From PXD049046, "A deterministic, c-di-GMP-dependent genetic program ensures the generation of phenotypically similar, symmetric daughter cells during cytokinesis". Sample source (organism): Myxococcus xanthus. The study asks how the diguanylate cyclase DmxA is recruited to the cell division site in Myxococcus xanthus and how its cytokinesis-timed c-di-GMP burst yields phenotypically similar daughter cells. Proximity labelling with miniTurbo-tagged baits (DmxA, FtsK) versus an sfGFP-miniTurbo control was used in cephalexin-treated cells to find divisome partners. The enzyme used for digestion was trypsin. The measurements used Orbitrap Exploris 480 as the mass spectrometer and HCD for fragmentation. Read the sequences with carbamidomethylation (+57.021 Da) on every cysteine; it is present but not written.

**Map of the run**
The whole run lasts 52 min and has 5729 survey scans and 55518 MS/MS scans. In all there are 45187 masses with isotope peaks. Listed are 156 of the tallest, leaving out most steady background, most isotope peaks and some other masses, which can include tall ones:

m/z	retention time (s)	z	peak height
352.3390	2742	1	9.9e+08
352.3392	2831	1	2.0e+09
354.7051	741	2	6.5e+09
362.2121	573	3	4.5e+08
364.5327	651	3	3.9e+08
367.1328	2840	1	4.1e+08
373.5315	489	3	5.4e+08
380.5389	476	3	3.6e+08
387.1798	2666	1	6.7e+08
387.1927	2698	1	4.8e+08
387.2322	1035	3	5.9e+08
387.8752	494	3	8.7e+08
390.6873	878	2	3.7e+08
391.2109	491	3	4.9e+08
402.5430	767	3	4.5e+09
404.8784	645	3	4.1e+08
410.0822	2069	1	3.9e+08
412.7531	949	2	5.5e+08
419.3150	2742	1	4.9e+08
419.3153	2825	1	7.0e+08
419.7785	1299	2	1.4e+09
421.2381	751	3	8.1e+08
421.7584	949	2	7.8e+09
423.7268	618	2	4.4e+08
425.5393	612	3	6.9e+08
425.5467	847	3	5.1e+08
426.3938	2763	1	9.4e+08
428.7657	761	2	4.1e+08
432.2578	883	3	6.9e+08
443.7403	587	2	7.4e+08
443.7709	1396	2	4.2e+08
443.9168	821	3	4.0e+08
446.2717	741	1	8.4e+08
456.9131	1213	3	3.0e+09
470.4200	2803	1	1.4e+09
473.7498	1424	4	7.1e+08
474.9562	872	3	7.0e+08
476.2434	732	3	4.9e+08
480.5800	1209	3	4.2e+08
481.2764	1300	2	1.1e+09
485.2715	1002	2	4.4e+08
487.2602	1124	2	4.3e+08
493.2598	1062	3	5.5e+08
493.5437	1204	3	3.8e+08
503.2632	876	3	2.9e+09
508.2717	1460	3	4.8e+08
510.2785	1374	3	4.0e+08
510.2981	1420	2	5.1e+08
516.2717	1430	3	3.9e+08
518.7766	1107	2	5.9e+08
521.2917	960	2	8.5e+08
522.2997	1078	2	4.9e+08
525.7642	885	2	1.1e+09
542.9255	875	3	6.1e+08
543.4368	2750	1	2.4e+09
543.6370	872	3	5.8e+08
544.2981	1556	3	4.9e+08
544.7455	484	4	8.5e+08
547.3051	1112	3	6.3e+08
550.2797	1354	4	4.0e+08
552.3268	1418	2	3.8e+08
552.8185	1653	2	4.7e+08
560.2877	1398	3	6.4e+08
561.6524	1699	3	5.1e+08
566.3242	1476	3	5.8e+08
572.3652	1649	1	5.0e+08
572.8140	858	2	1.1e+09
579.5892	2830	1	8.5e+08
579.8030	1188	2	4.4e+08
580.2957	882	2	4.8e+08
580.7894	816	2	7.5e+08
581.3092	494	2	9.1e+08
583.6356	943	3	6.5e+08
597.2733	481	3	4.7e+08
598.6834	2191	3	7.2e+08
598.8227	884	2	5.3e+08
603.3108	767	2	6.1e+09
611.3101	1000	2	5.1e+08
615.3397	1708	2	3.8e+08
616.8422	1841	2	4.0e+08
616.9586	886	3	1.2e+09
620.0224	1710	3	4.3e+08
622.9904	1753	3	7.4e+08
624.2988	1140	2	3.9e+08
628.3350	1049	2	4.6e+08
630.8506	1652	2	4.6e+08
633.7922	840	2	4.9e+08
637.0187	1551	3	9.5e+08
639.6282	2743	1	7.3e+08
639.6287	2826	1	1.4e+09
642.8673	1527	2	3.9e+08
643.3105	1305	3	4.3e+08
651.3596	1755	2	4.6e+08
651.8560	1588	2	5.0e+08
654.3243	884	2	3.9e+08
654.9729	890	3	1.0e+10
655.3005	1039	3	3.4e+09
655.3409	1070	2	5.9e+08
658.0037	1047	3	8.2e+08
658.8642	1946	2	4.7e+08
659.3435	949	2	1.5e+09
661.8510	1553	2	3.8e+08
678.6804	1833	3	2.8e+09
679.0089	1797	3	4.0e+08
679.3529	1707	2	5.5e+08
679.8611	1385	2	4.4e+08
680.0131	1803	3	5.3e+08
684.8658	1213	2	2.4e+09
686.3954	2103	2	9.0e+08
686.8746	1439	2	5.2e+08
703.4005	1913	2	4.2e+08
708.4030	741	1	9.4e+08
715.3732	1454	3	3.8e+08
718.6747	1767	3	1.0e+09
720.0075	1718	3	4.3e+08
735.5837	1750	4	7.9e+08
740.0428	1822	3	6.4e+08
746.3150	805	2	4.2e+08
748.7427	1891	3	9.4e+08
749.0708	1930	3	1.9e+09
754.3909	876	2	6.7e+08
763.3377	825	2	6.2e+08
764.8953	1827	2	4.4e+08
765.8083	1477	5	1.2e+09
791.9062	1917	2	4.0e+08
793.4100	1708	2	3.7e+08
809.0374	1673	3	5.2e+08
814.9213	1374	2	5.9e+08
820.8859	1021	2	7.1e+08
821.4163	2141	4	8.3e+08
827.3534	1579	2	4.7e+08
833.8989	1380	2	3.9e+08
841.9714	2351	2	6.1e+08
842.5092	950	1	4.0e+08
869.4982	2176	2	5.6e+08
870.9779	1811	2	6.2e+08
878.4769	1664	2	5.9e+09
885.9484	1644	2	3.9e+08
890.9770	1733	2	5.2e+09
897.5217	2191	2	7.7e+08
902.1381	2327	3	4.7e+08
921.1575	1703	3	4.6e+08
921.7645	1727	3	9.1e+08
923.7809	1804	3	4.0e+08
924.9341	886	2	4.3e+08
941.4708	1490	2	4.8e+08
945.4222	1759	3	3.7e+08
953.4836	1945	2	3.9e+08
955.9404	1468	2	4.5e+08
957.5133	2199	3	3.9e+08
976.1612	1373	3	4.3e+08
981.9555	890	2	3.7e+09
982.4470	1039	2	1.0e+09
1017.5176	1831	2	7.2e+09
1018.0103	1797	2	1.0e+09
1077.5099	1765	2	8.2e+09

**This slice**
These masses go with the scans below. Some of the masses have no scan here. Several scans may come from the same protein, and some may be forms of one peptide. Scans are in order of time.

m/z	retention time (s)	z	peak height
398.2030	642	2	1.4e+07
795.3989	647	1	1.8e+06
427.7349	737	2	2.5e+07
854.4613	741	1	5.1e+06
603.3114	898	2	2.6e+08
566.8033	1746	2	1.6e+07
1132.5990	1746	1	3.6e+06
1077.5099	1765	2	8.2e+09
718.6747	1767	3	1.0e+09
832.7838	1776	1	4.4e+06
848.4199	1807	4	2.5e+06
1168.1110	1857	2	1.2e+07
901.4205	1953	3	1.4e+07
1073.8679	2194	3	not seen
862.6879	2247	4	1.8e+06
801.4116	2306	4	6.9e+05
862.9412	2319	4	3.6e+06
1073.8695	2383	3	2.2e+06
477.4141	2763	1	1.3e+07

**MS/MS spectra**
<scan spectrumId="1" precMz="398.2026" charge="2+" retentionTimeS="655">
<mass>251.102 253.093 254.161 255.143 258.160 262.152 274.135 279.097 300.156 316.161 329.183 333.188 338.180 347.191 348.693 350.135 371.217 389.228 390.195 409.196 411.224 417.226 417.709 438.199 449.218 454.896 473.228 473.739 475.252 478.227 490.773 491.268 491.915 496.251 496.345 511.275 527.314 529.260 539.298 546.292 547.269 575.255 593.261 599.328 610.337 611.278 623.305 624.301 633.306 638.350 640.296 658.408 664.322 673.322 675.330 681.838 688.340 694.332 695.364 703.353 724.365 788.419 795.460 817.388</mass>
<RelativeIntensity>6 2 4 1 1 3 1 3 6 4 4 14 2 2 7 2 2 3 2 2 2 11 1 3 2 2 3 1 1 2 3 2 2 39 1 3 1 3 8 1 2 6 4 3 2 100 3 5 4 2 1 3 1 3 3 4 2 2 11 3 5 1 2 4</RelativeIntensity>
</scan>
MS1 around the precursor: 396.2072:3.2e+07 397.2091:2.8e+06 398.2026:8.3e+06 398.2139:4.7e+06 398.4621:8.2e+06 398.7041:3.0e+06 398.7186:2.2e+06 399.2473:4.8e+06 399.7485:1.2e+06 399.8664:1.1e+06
Candidates, best first:
1. ALDYASR (confidence 99%)
Peaks accounted for:
m/z 262.152: y2
m/z 333.188: y3
m/z 496.251: y4
m/z 611.278: y5
m/z 724.365: y6
m/z 300.156: b3
m/z 316.161: y3-NH3
m/z 251.102: internal DY-CO
m/z 279.097: internal DY
m/z 350.135: internal DYA

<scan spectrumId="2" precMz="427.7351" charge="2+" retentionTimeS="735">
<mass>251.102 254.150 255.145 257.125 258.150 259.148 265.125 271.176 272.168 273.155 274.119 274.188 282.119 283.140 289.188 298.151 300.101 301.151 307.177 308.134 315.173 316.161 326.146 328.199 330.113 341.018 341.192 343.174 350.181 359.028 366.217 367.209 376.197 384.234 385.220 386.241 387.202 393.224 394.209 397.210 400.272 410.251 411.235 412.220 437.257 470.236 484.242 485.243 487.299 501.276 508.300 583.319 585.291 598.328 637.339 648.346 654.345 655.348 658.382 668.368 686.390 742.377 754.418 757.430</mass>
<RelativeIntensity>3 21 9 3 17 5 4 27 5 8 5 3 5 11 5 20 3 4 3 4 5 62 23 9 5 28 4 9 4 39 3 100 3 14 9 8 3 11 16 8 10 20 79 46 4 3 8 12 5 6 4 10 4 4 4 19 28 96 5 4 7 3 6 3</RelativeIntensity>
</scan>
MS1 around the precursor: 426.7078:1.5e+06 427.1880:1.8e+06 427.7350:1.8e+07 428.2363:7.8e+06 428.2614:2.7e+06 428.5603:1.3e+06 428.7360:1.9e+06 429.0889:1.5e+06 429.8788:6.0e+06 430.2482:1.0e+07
Candidates, best first:
1. TVGLSYSK (confidence 90%)
Peaks accounted for:
m/z 397.210: y3
m/z 484.242: y4
m/z 654.345: y6
m/z 258.150: b3

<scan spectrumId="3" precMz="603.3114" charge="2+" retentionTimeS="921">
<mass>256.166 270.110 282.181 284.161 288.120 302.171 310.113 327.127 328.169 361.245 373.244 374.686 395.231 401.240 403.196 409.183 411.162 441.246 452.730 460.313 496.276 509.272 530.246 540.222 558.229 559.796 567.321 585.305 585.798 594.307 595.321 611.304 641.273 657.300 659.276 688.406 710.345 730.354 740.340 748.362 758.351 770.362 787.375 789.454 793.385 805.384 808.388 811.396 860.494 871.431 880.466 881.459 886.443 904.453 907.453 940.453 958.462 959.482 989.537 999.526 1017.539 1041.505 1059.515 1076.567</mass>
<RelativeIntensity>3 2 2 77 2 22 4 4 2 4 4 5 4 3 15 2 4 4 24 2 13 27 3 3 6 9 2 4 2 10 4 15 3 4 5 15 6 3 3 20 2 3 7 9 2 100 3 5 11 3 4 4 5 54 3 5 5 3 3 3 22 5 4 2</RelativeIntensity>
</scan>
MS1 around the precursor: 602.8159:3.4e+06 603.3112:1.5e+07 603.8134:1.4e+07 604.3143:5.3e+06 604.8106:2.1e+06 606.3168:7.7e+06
Candidates, best first:
1. STLVGHDTFTK (confidence 99%)
Peaks accounted for:
m/z 395.231: y3
m/z 496.276: y4
m/z 611.304: y5
m/z 748.362: y6
m/z 374.686: y6^2
m/z 805.384: y7
m/z 403.196: y7^2
m/z 904.453: y8
m/z 452.730: y8^2
m/z 1017.539: y9
m/z 509.272: y9^2
m/z 559.796: y10^2
m/z 302.171: b3
m/z 401.240: b4
m/z 595.321: b6
m/z 710.345: b7
m/z 811.396: b8
m/z 958.462: b9
m/z 1059.515: b10
m/z 730.354: y6-H2O
m/z 787.375: y7-H2O
m/z 886.443: y8-H2O
m/z 999.526: y9-H2O
m/z 284.161: b3-H2O
m/z 793.385: b8-H2O
m/z 940.453: b9-H2O
m/z 1041.505: b10-H2O
m/z 373.244: a4
m/z 567.321: a6
m/z 594.307: prec-H2O^2
m/z 310.113: internal GHD
m/z 409.183: internal VGHD
m/z 411.162: internal GHDT

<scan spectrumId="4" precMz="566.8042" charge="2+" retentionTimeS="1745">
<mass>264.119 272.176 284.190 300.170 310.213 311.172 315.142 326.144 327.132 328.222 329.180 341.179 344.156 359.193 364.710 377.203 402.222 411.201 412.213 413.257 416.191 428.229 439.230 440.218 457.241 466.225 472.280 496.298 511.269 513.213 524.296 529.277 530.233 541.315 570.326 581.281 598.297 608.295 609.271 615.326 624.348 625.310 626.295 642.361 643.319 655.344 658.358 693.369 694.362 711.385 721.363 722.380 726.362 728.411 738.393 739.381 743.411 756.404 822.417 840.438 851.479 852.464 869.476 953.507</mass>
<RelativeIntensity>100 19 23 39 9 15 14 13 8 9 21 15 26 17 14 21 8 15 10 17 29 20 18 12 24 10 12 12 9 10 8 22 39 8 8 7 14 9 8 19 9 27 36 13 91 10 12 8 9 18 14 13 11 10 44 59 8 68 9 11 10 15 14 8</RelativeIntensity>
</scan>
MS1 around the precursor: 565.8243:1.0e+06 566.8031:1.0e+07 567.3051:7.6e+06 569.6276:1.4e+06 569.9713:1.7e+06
Candidates, best first:
1. INTQWLLTSG (confidence 99%)
Peaks accounted for:
m/z 264.119: y3
m/z 377.203: y4
m/z 329.180: b3
m/z 457.241: b4
m/z 643.319: b5
m/z 756.404: b6
m/z 359.193: y4-H2O
m/z 472.280: y5-H2O
m/z 658.358: y6-H2O
m/z 311.172: b3-H2O
m/z 439.230: b4-H2O
m/z 440.218: b4-NH3
m/z 625.310: b5-H2O
m/z 626.295: b5-NH3
m/z 738.393: b6-H2O
m/z 739.381: b6-NH3
m/z 851.479: b7-H2O
m/z 852.464: b7-NH3
m/z 953.507: b8-NH3
m/z 615.326: a5
m/z 728.411: a6
m/z 272.176: internal WL-CO
m/z 300.170: internal WL
m/z 310.213: internal LLT-H2O
m/z 315.142: internal QW
m/z 326.144: internal NTQ-H2O
m/z 328.222: internal LLT
m/z 344.156: internal NTQ
m/z 413.257: internal WLL
m/z 416.191: internal TQW
m/z 428.229: internal QWL
m/z 529.277: internal TQWL
m/z 530.233: internal NTQW
m/z 541.315: internal QWLL

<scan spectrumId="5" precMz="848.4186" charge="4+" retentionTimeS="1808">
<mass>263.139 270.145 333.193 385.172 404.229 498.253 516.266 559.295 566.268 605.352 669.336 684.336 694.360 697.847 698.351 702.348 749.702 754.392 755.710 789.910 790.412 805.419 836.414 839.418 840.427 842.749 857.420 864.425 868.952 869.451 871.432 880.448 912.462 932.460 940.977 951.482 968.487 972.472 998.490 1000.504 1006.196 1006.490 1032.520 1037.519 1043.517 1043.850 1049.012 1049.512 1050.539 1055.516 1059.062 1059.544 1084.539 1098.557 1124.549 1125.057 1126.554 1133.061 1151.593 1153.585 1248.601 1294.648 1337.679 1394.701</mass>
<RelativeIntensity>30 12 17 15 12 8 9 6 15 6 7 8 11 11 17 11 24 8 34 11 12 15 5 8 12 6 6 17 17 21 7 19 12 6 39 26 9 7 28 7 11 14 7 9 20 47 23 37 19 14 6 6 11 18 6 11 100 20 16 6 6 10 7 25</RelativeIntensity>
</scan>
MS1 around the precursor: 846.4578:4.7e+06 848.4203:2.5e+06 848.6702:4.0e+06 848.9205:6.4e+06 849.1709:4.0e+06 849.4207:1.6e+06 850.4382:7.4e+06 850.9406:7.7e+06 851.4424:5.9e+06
Candidates, best first:
1. YVLTGRYDSAPATDGSGTALGWTVAWKNNYR (confidence 99%)
Peaks accounted for:
m/z 566.268: y4
m/z 694.360: y5
m/z 880.448: y6
m/z 951.482: y7
m/z 1050.539: y8
m/z 1151.593: y9
m/z 1337.679: y10
m/z 669.336: y10^2
m/z 1394.701: y11
m/z 697.847: y11^2
m/z 754.392: y12^2
m/z 789.910: y13^2
m/z 840.427: y14^2
m/z 868.952: y15^2
m/z 912.462: y16^2
m/z 940.977: y17^2
m/z 998.490: y18^2
m/z 1049.012: y19^2
m/z 1084.539: y20^2
m/z 1133.061: y21^2
m/z 755.710: y21^3
m/z 1043.517: y29^3
m/z 263.139: b2
m/z 968.487: b8
m/z 1055.516: b9
m/z 1126.554: b10
m/z 1294.648: b12
m/z 698.351: b13^2
m/z 932.460: y17-NH3^2
m/z 1124.549: y21-NH3^2
m/z 1037.519: b9-H2O
m/z 1098.557: a10
m/z 270.145: internal PAT
m/z 385.172: internal PATD
m/z 790.412: y13^2 isotope
m/z 869.451: y15^2 isotope
m/z 1043.850: y29^3 isotope
m/z 1049.512: y19^2 isotope
m/z 1125.057: y21-NH3^2 isotope

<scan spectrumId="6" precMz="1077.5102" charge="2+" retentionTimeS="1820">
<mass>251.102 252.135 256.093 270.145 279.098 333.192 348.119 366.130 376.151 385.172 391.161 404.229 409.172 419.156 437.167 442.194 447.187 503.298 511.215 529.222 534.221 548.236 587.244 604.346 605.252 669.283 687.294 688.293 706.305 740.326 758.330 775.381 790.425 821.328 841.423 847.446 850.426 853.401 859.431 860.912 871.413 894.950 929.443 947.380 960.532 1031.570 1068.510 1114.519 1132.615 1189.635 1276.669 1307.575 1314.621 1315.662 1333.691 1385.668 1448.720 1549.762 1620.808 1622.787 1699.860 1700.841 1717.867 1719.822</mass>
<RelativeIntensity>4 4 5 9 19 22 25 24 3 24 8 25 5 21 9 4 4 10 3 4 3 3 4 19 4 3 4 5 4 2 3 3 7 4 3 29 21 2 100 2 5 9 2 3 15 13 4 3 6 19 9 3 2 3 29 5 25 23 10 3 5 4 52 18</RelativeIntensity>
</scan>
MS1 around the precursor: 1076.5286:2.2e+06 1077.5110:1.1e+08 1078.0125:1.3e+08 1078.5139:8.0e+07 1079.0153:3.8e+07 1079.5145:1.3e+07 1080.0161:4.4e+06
Candidates, best first:
1. YDSAPATDGSGTALGWTVAWK (confidence 99%)
Peaks accounted for:
m/z 333.192: y2
m/z 404.229: y3
m/z 503.298: y4
m/z 604.346: y5
m/z 790.425: y6
m/z 847.446: y7
m/z 960.532: y8
m/z 1031.570: y9
m/z 1132.615: y10
m/z 1189.635: y11
m/z 1276.669: y12
m/z 1333.691: y13
m/z 1448.720: y14
m/z 1549.762: y15
m/z 775.381: y15^2
m/z 1620.808: y16
m/z 1717.867: y17
m/z 859.431: y17^2
m/z 894.950: y18^2
m/z 279.098: b2
m/z 366.130: b3
m/z 437.167: b4
m/z 534.221: b5
m/z 605.252: b6
m/z 706.305: b7
m/z 821.328: b8
m/z 1307.575: b14
m/z 1699.860: y17-H2O
m/z 1700.841: y17-NH3
m/z 850.426: y17-H2O^2
m/z 348.119: b3-H2O
m/z 419.156: b4-H2O
m/z 587.244: b6-H2O
m/z 688.293: b7-H2O
m/z 947.380: b10-H2O
m/z 251.102: a2
m/z 409.172: a4
m/z 1068.510: prec-H2O^2
m/z 252.135: internal PAT-H2O
m/z 270.145: internal PAT
m/z 385.172: internal PATD
m/z 442.194: internal PATDG
m/z 529.222: internal PATDGS

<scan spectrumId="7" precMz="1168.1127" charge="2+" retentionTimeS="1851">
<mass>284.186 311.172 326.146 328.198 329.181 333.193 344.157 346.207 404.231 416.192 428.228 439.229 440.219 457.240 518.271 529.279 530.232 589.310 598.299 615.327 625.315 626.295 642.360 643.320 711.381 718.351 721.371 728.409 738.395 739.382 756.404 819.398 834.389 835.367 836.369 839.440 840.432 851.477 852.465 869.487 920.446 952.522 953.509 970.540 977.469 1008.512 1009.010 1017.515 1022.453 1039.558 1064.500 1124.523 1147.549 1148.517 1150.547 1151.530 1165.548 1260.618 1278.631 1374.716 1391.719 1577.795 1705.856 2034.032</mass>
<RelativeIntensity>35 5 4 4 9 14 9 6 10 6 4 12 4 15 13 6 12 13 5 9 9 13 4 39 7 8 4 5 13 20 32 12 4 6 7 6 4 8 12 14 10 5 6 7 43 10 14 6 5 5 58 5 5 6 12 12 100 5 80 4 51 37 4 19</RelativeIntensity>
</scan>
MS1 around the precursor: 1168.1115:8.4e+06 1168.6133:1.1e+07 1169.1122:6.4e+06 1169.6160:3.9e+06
Against scan 4, this peptide measures about 1202.62 Da heavier. Recurring here: that scan's b3, b4, b5 and b6.
Candidates, best first:
1. INTQWLLTSGTTEANAWKSTL (confidence 90%)
Peaks accounted for:
m/z 1278.631: y12
m/z 329.181: b3
m/z 457.240: b4
m/z 643.320: b5
m/z 756.404: b6
m/z 869.487: b7
m/z 970.540: b8
m/z 1008.512: b18^2
m/z 1260.618: y12-H2O
m/z 311.172: b3-H2O
m/z 439.229: b4-H2O
m/z 625.315: b5-H2O
m/z 626.295: b5-NH3
m/z 738.395: b6-H2O
m/z 739.382: b6-NH3
m/z 851.477: b7-H2O
m/z 852.465: b7-NH3
m/z 952.522: b8-H2O
m/z 953.509: b8-NH3
m/z 1039.558: b9-H2O
m/z 615.327: a5
m/z 728.409: a6
m/z 326.146: internal NTQ-H2O
m/z 344.157: internal NTQ
m/z 416.192: internal TQW
m/z 428.228: internal QWL
m/z 529.279: internal TQWL
m/z 530.232: internal NTQW
m/z 1009.010: b18^2 isotope

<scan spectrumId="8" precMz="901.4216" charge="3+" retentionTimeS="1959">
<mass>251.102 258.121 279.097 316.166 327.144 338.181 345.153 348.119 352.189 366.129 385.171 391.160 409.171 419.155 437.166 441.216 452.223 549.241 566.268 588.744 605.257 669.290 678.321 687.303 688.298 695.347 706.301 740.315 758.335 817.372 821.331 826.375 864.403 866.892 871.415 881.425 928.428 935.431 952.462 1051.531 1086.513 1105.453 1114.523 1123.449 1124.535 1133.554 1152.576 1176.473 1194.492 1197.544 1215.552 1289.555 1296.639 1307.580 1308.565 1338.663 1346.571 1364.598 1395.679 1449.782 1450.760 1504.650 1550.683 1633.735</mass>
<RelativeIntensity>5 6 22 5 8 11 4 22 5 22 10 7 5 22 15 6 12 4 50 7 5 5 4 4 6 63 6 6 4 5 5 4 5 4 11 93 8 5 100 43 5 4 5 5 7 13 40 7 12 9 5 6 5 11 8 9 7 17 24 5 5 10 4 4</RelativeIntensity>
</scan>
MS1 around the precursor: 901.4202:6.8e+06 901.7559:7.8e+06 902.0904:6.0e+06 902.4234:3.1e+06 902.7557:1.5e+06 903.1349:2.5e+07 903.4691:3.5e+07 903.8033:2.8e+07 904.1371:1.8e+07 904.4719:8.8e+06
Candidates, best first: none found

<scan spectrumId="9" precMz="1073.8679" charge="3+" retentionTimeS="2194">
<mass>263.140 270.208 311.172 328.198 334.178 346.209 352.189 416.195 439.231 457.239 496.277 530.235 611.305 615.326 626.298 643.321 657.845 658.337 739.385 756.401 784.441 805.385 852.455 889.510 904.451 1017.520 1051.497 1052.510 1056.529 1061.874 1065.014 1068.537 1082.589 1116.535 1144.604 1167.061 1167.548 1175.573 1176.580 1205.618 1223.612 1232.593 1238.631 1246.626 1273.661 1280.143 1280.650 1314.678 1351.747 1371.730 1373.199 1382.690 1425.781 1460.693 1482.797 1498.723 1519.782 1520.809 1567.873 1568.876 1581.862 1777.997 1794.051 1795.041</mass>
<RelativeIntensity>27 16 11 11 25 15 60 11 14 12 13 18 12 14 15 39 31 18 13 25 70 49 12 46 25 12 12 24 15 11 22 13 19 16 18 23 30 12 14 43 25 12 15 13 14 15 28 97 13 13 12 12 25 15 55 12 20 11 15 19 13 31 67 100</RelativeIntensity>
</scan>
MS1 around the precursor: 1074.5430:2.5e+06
Candidates, best first:
1. TQWLLTSGTTEANAWK(+226.08)STLVGHDTFTK (confidence 40%)
Peaks accounted for:
m/z 496.277: y4
m/z 611.305: y5
m/z 805.385: y7
m/z 904.451: y8
m/z 1017.520: y9
m/z 1205.618: y11
m/z 1116.535: y18^2
m/z 1167.061: y19^2
m/z 416.195: b3
m/z 1051.497: b17^2

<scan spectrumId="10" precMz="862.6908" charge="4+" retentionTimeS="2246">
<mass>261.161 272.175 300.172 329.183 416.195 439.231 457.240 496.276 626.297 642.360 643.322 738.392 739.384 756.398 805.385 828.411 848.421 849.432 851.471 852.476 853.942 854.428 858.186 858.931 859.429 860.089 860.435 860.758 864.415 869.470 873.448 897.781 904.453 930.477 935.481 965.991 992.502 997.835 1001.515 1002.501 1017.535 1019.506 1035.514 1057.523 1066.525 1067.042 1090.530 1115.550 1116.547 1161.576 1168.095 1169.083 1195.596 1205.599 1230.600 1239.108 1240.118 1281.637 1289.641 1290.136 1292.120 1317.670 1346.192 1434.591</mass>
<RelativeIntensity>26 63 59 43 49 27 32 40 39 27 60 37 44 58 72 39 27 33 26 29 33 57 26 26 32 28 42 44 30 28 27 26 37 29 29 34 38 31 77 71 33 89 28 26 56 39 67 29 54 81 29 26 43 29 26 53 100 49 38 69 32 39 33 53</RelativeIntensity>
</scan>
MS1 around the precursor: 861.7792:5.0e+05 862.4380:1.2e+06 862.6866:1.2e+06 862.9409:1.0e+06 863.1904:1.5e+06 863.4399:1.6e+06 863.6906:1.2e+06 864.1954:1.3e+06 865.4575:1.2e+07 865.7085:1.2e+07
Candidates, best first:
1. INTQWLLTSGTTEANAWK(+226.08)STLVGHDTFTK selected as M+1 (confidence 90%)
Peaks accounted for:
m/z 496.276: y4
m/z 805.385: y7
m/z 904.453: y8
m/z 1017.535: y9
m/z 1205.599: y11
m/z 873.448: y13^2
m/z 965.991: y15^2
m/z 1001.515: y16^2
m/z 1116.547: y18^2
m/z 1195.596: y20^2
m/z 1239.108: y21^2
m/z 1289.641: y22^2
m/z 860.089: y22^3
m/z 897.781: y23^3
m/z 935.481: y24^3
m/z 329.183: b3
m/z 457.240: b4
m/z 643.322: b5
m/z 756.398: b6
m/z 864.415: y13-H2O^2
m/z 992.502: y16-H2O^2
m/z 1057.523: y17-NH3^2
m/z 1230.600: y21-NH3^2
m/z 439.231: b4-H2O
m/z 626.297: b5-NH3
m/z 738.392: b6-H2O
m/z 739.384: b6-NH3
m/z 851.471: b7-H2O
m/z 852.476: b7-NH3
m/z 858.186: prec-NH3^4
m/z 272.175: internal WL-CO
m/z 300.172: internal WL
m/z 416.195: internal TQW
m/z 1290.136: y22^2 isotope

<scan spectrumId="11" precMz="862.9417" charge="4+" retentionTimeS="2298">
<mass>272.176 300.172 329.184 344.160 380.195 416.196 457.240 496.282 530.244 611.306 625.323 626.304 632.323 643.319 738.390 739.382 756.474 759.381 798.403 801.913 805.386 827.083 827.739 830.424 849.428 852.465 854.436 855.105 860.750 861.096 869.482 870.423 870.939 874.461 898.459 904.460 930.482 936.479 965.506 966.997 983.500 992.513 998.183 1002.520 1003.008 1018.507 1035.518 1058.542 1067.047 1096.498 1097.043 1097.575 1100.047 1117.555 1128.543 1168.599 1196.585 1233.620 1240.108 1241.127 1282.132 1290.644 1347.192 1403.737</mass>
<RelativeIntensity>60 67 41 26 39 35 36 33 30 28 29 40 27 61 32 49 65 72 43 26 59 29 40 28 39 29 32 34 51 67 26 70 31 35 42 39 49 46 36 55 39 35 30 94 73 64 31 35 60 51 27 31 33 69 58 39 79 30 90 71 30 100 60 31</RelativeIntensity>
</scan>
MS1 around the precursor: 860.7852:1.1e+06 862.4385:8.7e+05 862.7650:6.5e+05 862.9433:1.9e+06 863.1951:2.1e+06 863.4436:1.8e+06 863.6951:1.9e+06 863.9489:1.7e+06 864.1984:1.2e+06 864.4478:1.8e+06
Candidates, best first:
1. INTQWLLTSGTTEANAWK(+226.08)STLVGHDTFTK selected as M+2 (confidence 35%)
Peaks accounted for:
m/z 496.282: y4
m/z 611.306: y5
m/z 805.386: y7
m/z 904.460: y8
m/z 329.184: b3
m/z 457.240: b4
m/z 643.319: b5
m/z 869.482: b7
m/z 626.304: b5-NH3
m/z 738.390: b6-H2O
m/z 739.382: b6-NH3
m/z 852.465: b7-NH3
m/z 1097.575: b10-NH3

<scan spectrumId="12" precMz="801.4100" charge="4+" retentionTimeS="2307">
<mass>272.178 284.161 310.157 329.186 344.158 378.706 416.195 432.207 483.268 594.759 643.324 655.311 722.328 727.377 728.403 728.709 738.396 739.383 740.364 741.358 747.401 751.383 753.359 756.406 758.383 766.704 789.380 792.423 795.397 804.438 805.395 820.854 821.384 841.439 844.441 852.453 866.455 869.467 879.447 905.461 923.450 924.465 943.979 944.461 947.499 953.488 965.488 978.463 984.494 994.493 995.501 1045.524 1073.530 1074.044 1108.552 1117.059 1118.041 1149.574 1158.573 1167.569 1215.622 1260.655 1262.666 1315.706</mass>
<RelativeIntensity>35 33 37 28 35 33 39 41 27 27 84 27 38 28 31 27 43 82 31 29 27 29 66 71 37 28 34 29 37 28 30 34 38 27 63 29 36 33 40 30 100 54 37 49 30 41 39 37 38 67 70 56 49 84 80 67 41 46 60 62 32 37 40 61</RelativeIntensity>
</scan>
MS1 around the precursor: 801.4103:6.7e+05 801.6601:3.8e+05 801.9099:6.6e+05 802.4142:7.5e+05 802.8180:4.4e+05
Candidates, best first:
1. INTQWLLTSGTTEANAWKST(-18.01)LVGHDTFTK (confidence 20%)
2. INTQWLLTSGTTEANAWKS(-18.01)TLVGHDTFTK (confidence 15%)
Too few site-determining ions to place the modification firmly.
Peaks accounted for, assuming the first:
m/z 805.395: y7
m/z 1315.706: y12
m/z 751.383: y13^2
m/z 879.447: y16^2
m/z 943.979: y17^2
m/z 994.493: y18^2
m/z 1073.530: y20^2
m/z 1117.059: y21^2
m/z 1167.569: y22^2
m/z 329.186: b3
m/z 643.324: b5
m/z 756.406: b6
m/z 1215.622: b11
m/z 1108.552: y21-NH3^2
m/z 1158.573: y22-H2O^2
m/z 738.396: b6-H2O
m/z 739.383: b6-NH3
m/z 852.453: b7-NH3
m/z 284.161: internal ST(-18.01)L
m/z 344.158: internal NTQ
m/z 416.195: internal TQW

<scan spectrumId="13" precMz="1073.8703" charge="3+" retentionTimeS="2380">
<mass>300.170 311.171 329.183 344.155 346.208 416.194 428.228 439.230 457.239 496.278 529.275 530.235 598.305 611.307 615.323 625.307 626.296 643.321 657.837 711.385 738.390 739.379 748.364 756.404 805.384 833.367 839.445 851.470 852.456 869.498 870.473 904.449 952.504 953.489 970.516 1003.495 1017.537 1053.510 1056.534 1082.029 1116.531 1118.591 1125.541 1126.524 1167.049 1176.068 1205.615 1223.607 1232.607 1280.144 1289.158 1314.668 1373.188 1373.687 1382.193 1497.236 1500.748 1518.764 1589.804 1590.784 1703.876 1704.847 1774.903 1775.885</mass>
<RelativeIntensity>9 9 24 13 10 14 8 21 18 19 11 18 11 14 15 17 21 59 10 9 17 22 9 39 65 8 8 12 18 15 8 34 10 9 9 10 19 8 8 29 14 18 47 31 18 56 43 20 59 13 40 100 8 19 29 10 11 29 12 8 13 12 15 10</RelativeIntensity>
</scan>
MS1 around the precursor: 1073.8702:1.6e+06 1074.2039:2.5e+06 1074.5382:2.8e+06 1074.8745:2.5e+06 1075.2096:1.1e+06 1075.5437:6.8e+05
Candidates, best first:
1. TQWLLTSGTTEANAWK(+226.08)STLVGHDTFTK (confidence 40%)
Peaks accounted for:
m/z 496.278: y4
m/z 611.307: y5
m/z 748.364: y6
m/z 805.384: y7
m/z 904.449: y8
m/z 1017.537: y9
m/z 1118.591: y10
m/z 1205.615: y11
m/z 1116.531: y18^2
m/z 1167.049: y19^2
m/z 416.194: b3
m/z 529.275: b4
m/z 970.516: b9-H2O
m/z 428.228: internal QWL

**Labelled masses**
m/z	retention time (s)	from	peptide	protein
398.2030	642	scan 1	ALDYASR	rplT
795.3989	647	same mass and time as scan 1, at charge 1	ALDYASR	rplT
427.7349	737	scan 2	TVGLSYSK	rplT
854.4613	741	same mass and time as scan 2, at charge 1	TVGLSYSK	rplT
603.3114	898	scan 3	STLVGHDTFTK	Streptavidin (P22629) of Streptomyces avidinii, a contaminant
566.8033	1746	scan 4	INTQWLLTSG	Streptavidin (P22629) of Streptomyces avidinii, a contaminant
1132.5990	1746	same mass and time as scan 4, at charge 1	INTQWLLTSG	Streptavidin (P22629) of Streptomyces avidinii, a contaminant
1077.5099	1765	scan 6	YDSAPATDGSGTALGWTVAWK	Streptavidin (P22629) of Streptomyces avidinii, a contaminant
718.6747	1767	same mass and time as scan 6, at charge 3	YDSAPATDGSGTALGWTVAWK	Streptavidin (P22629) of Streptomyces avidinii, a contaminant
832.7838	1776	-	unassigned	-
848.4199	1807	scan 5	YVLTGRYDSAPATDGSGTALGWTVAWKNNYR	Streptavidin (P22629) of Streptomyces avidinii, a contaminant
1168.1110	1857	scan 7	INTQWLLTSGTTEANAWKSTL	Streptavidin (P22629) of Streptomyces avidinii, a contaminant
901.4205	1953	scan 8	unassigned	-
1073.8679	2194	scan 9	TQWLLTSGTTEANAWK(+226.08)STLVGHDTFTK (only a guess)	Streptavidin (P22629) of Streptomyces avidinii, a contaminant, if the peptide is right
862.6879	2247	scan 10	INTQWLLTSGTTEANAWK(+226.08)STLVGHDTFTK selected as M+1	Streptavidin (P22629) of Streptomyces avidinii, a contaminant
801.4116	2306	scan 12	INTQWLLTSGTTEANAWKST(-18.01)LVGHDTFTK (only a guess)	Streptavidin (P22629) of Streptomyces avidinii, a contaminant, if the peptide is right
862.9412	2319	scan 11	INTQWLLTSGTTEANAWK(+226.08)STLVGHDTFTK selected as M+2 (only a guess)	Streptavidin (P22629) of Streptomyces avidinii, a contaminant, if the peptide is right
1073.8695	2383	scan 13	TQWLLTSGTTEANAWK(+226.08)STLVGHDTFTK (only a guess)	Streptavidin (P22629) of Streptomyces avidinii, a contaminant, if the peptide is right
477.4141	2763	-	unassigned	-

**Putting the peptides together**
- Scans 1 and 2: 2 peptides of Large ribosomal subunit protein bL20 (rplT, Q1D6E1). These scans cover residues 41-47 and 70-77 of its 115 residues.
- Scans 3, 4, 5, 6, 7 and 10: 6 peptides of Streptavidin (P22629, Streptomyces avidinii), a common contaminant. These scans cover residues 78-108 and 128-156 of its 183 residues. Scans 9, 11, 12 and 13 may belong here too.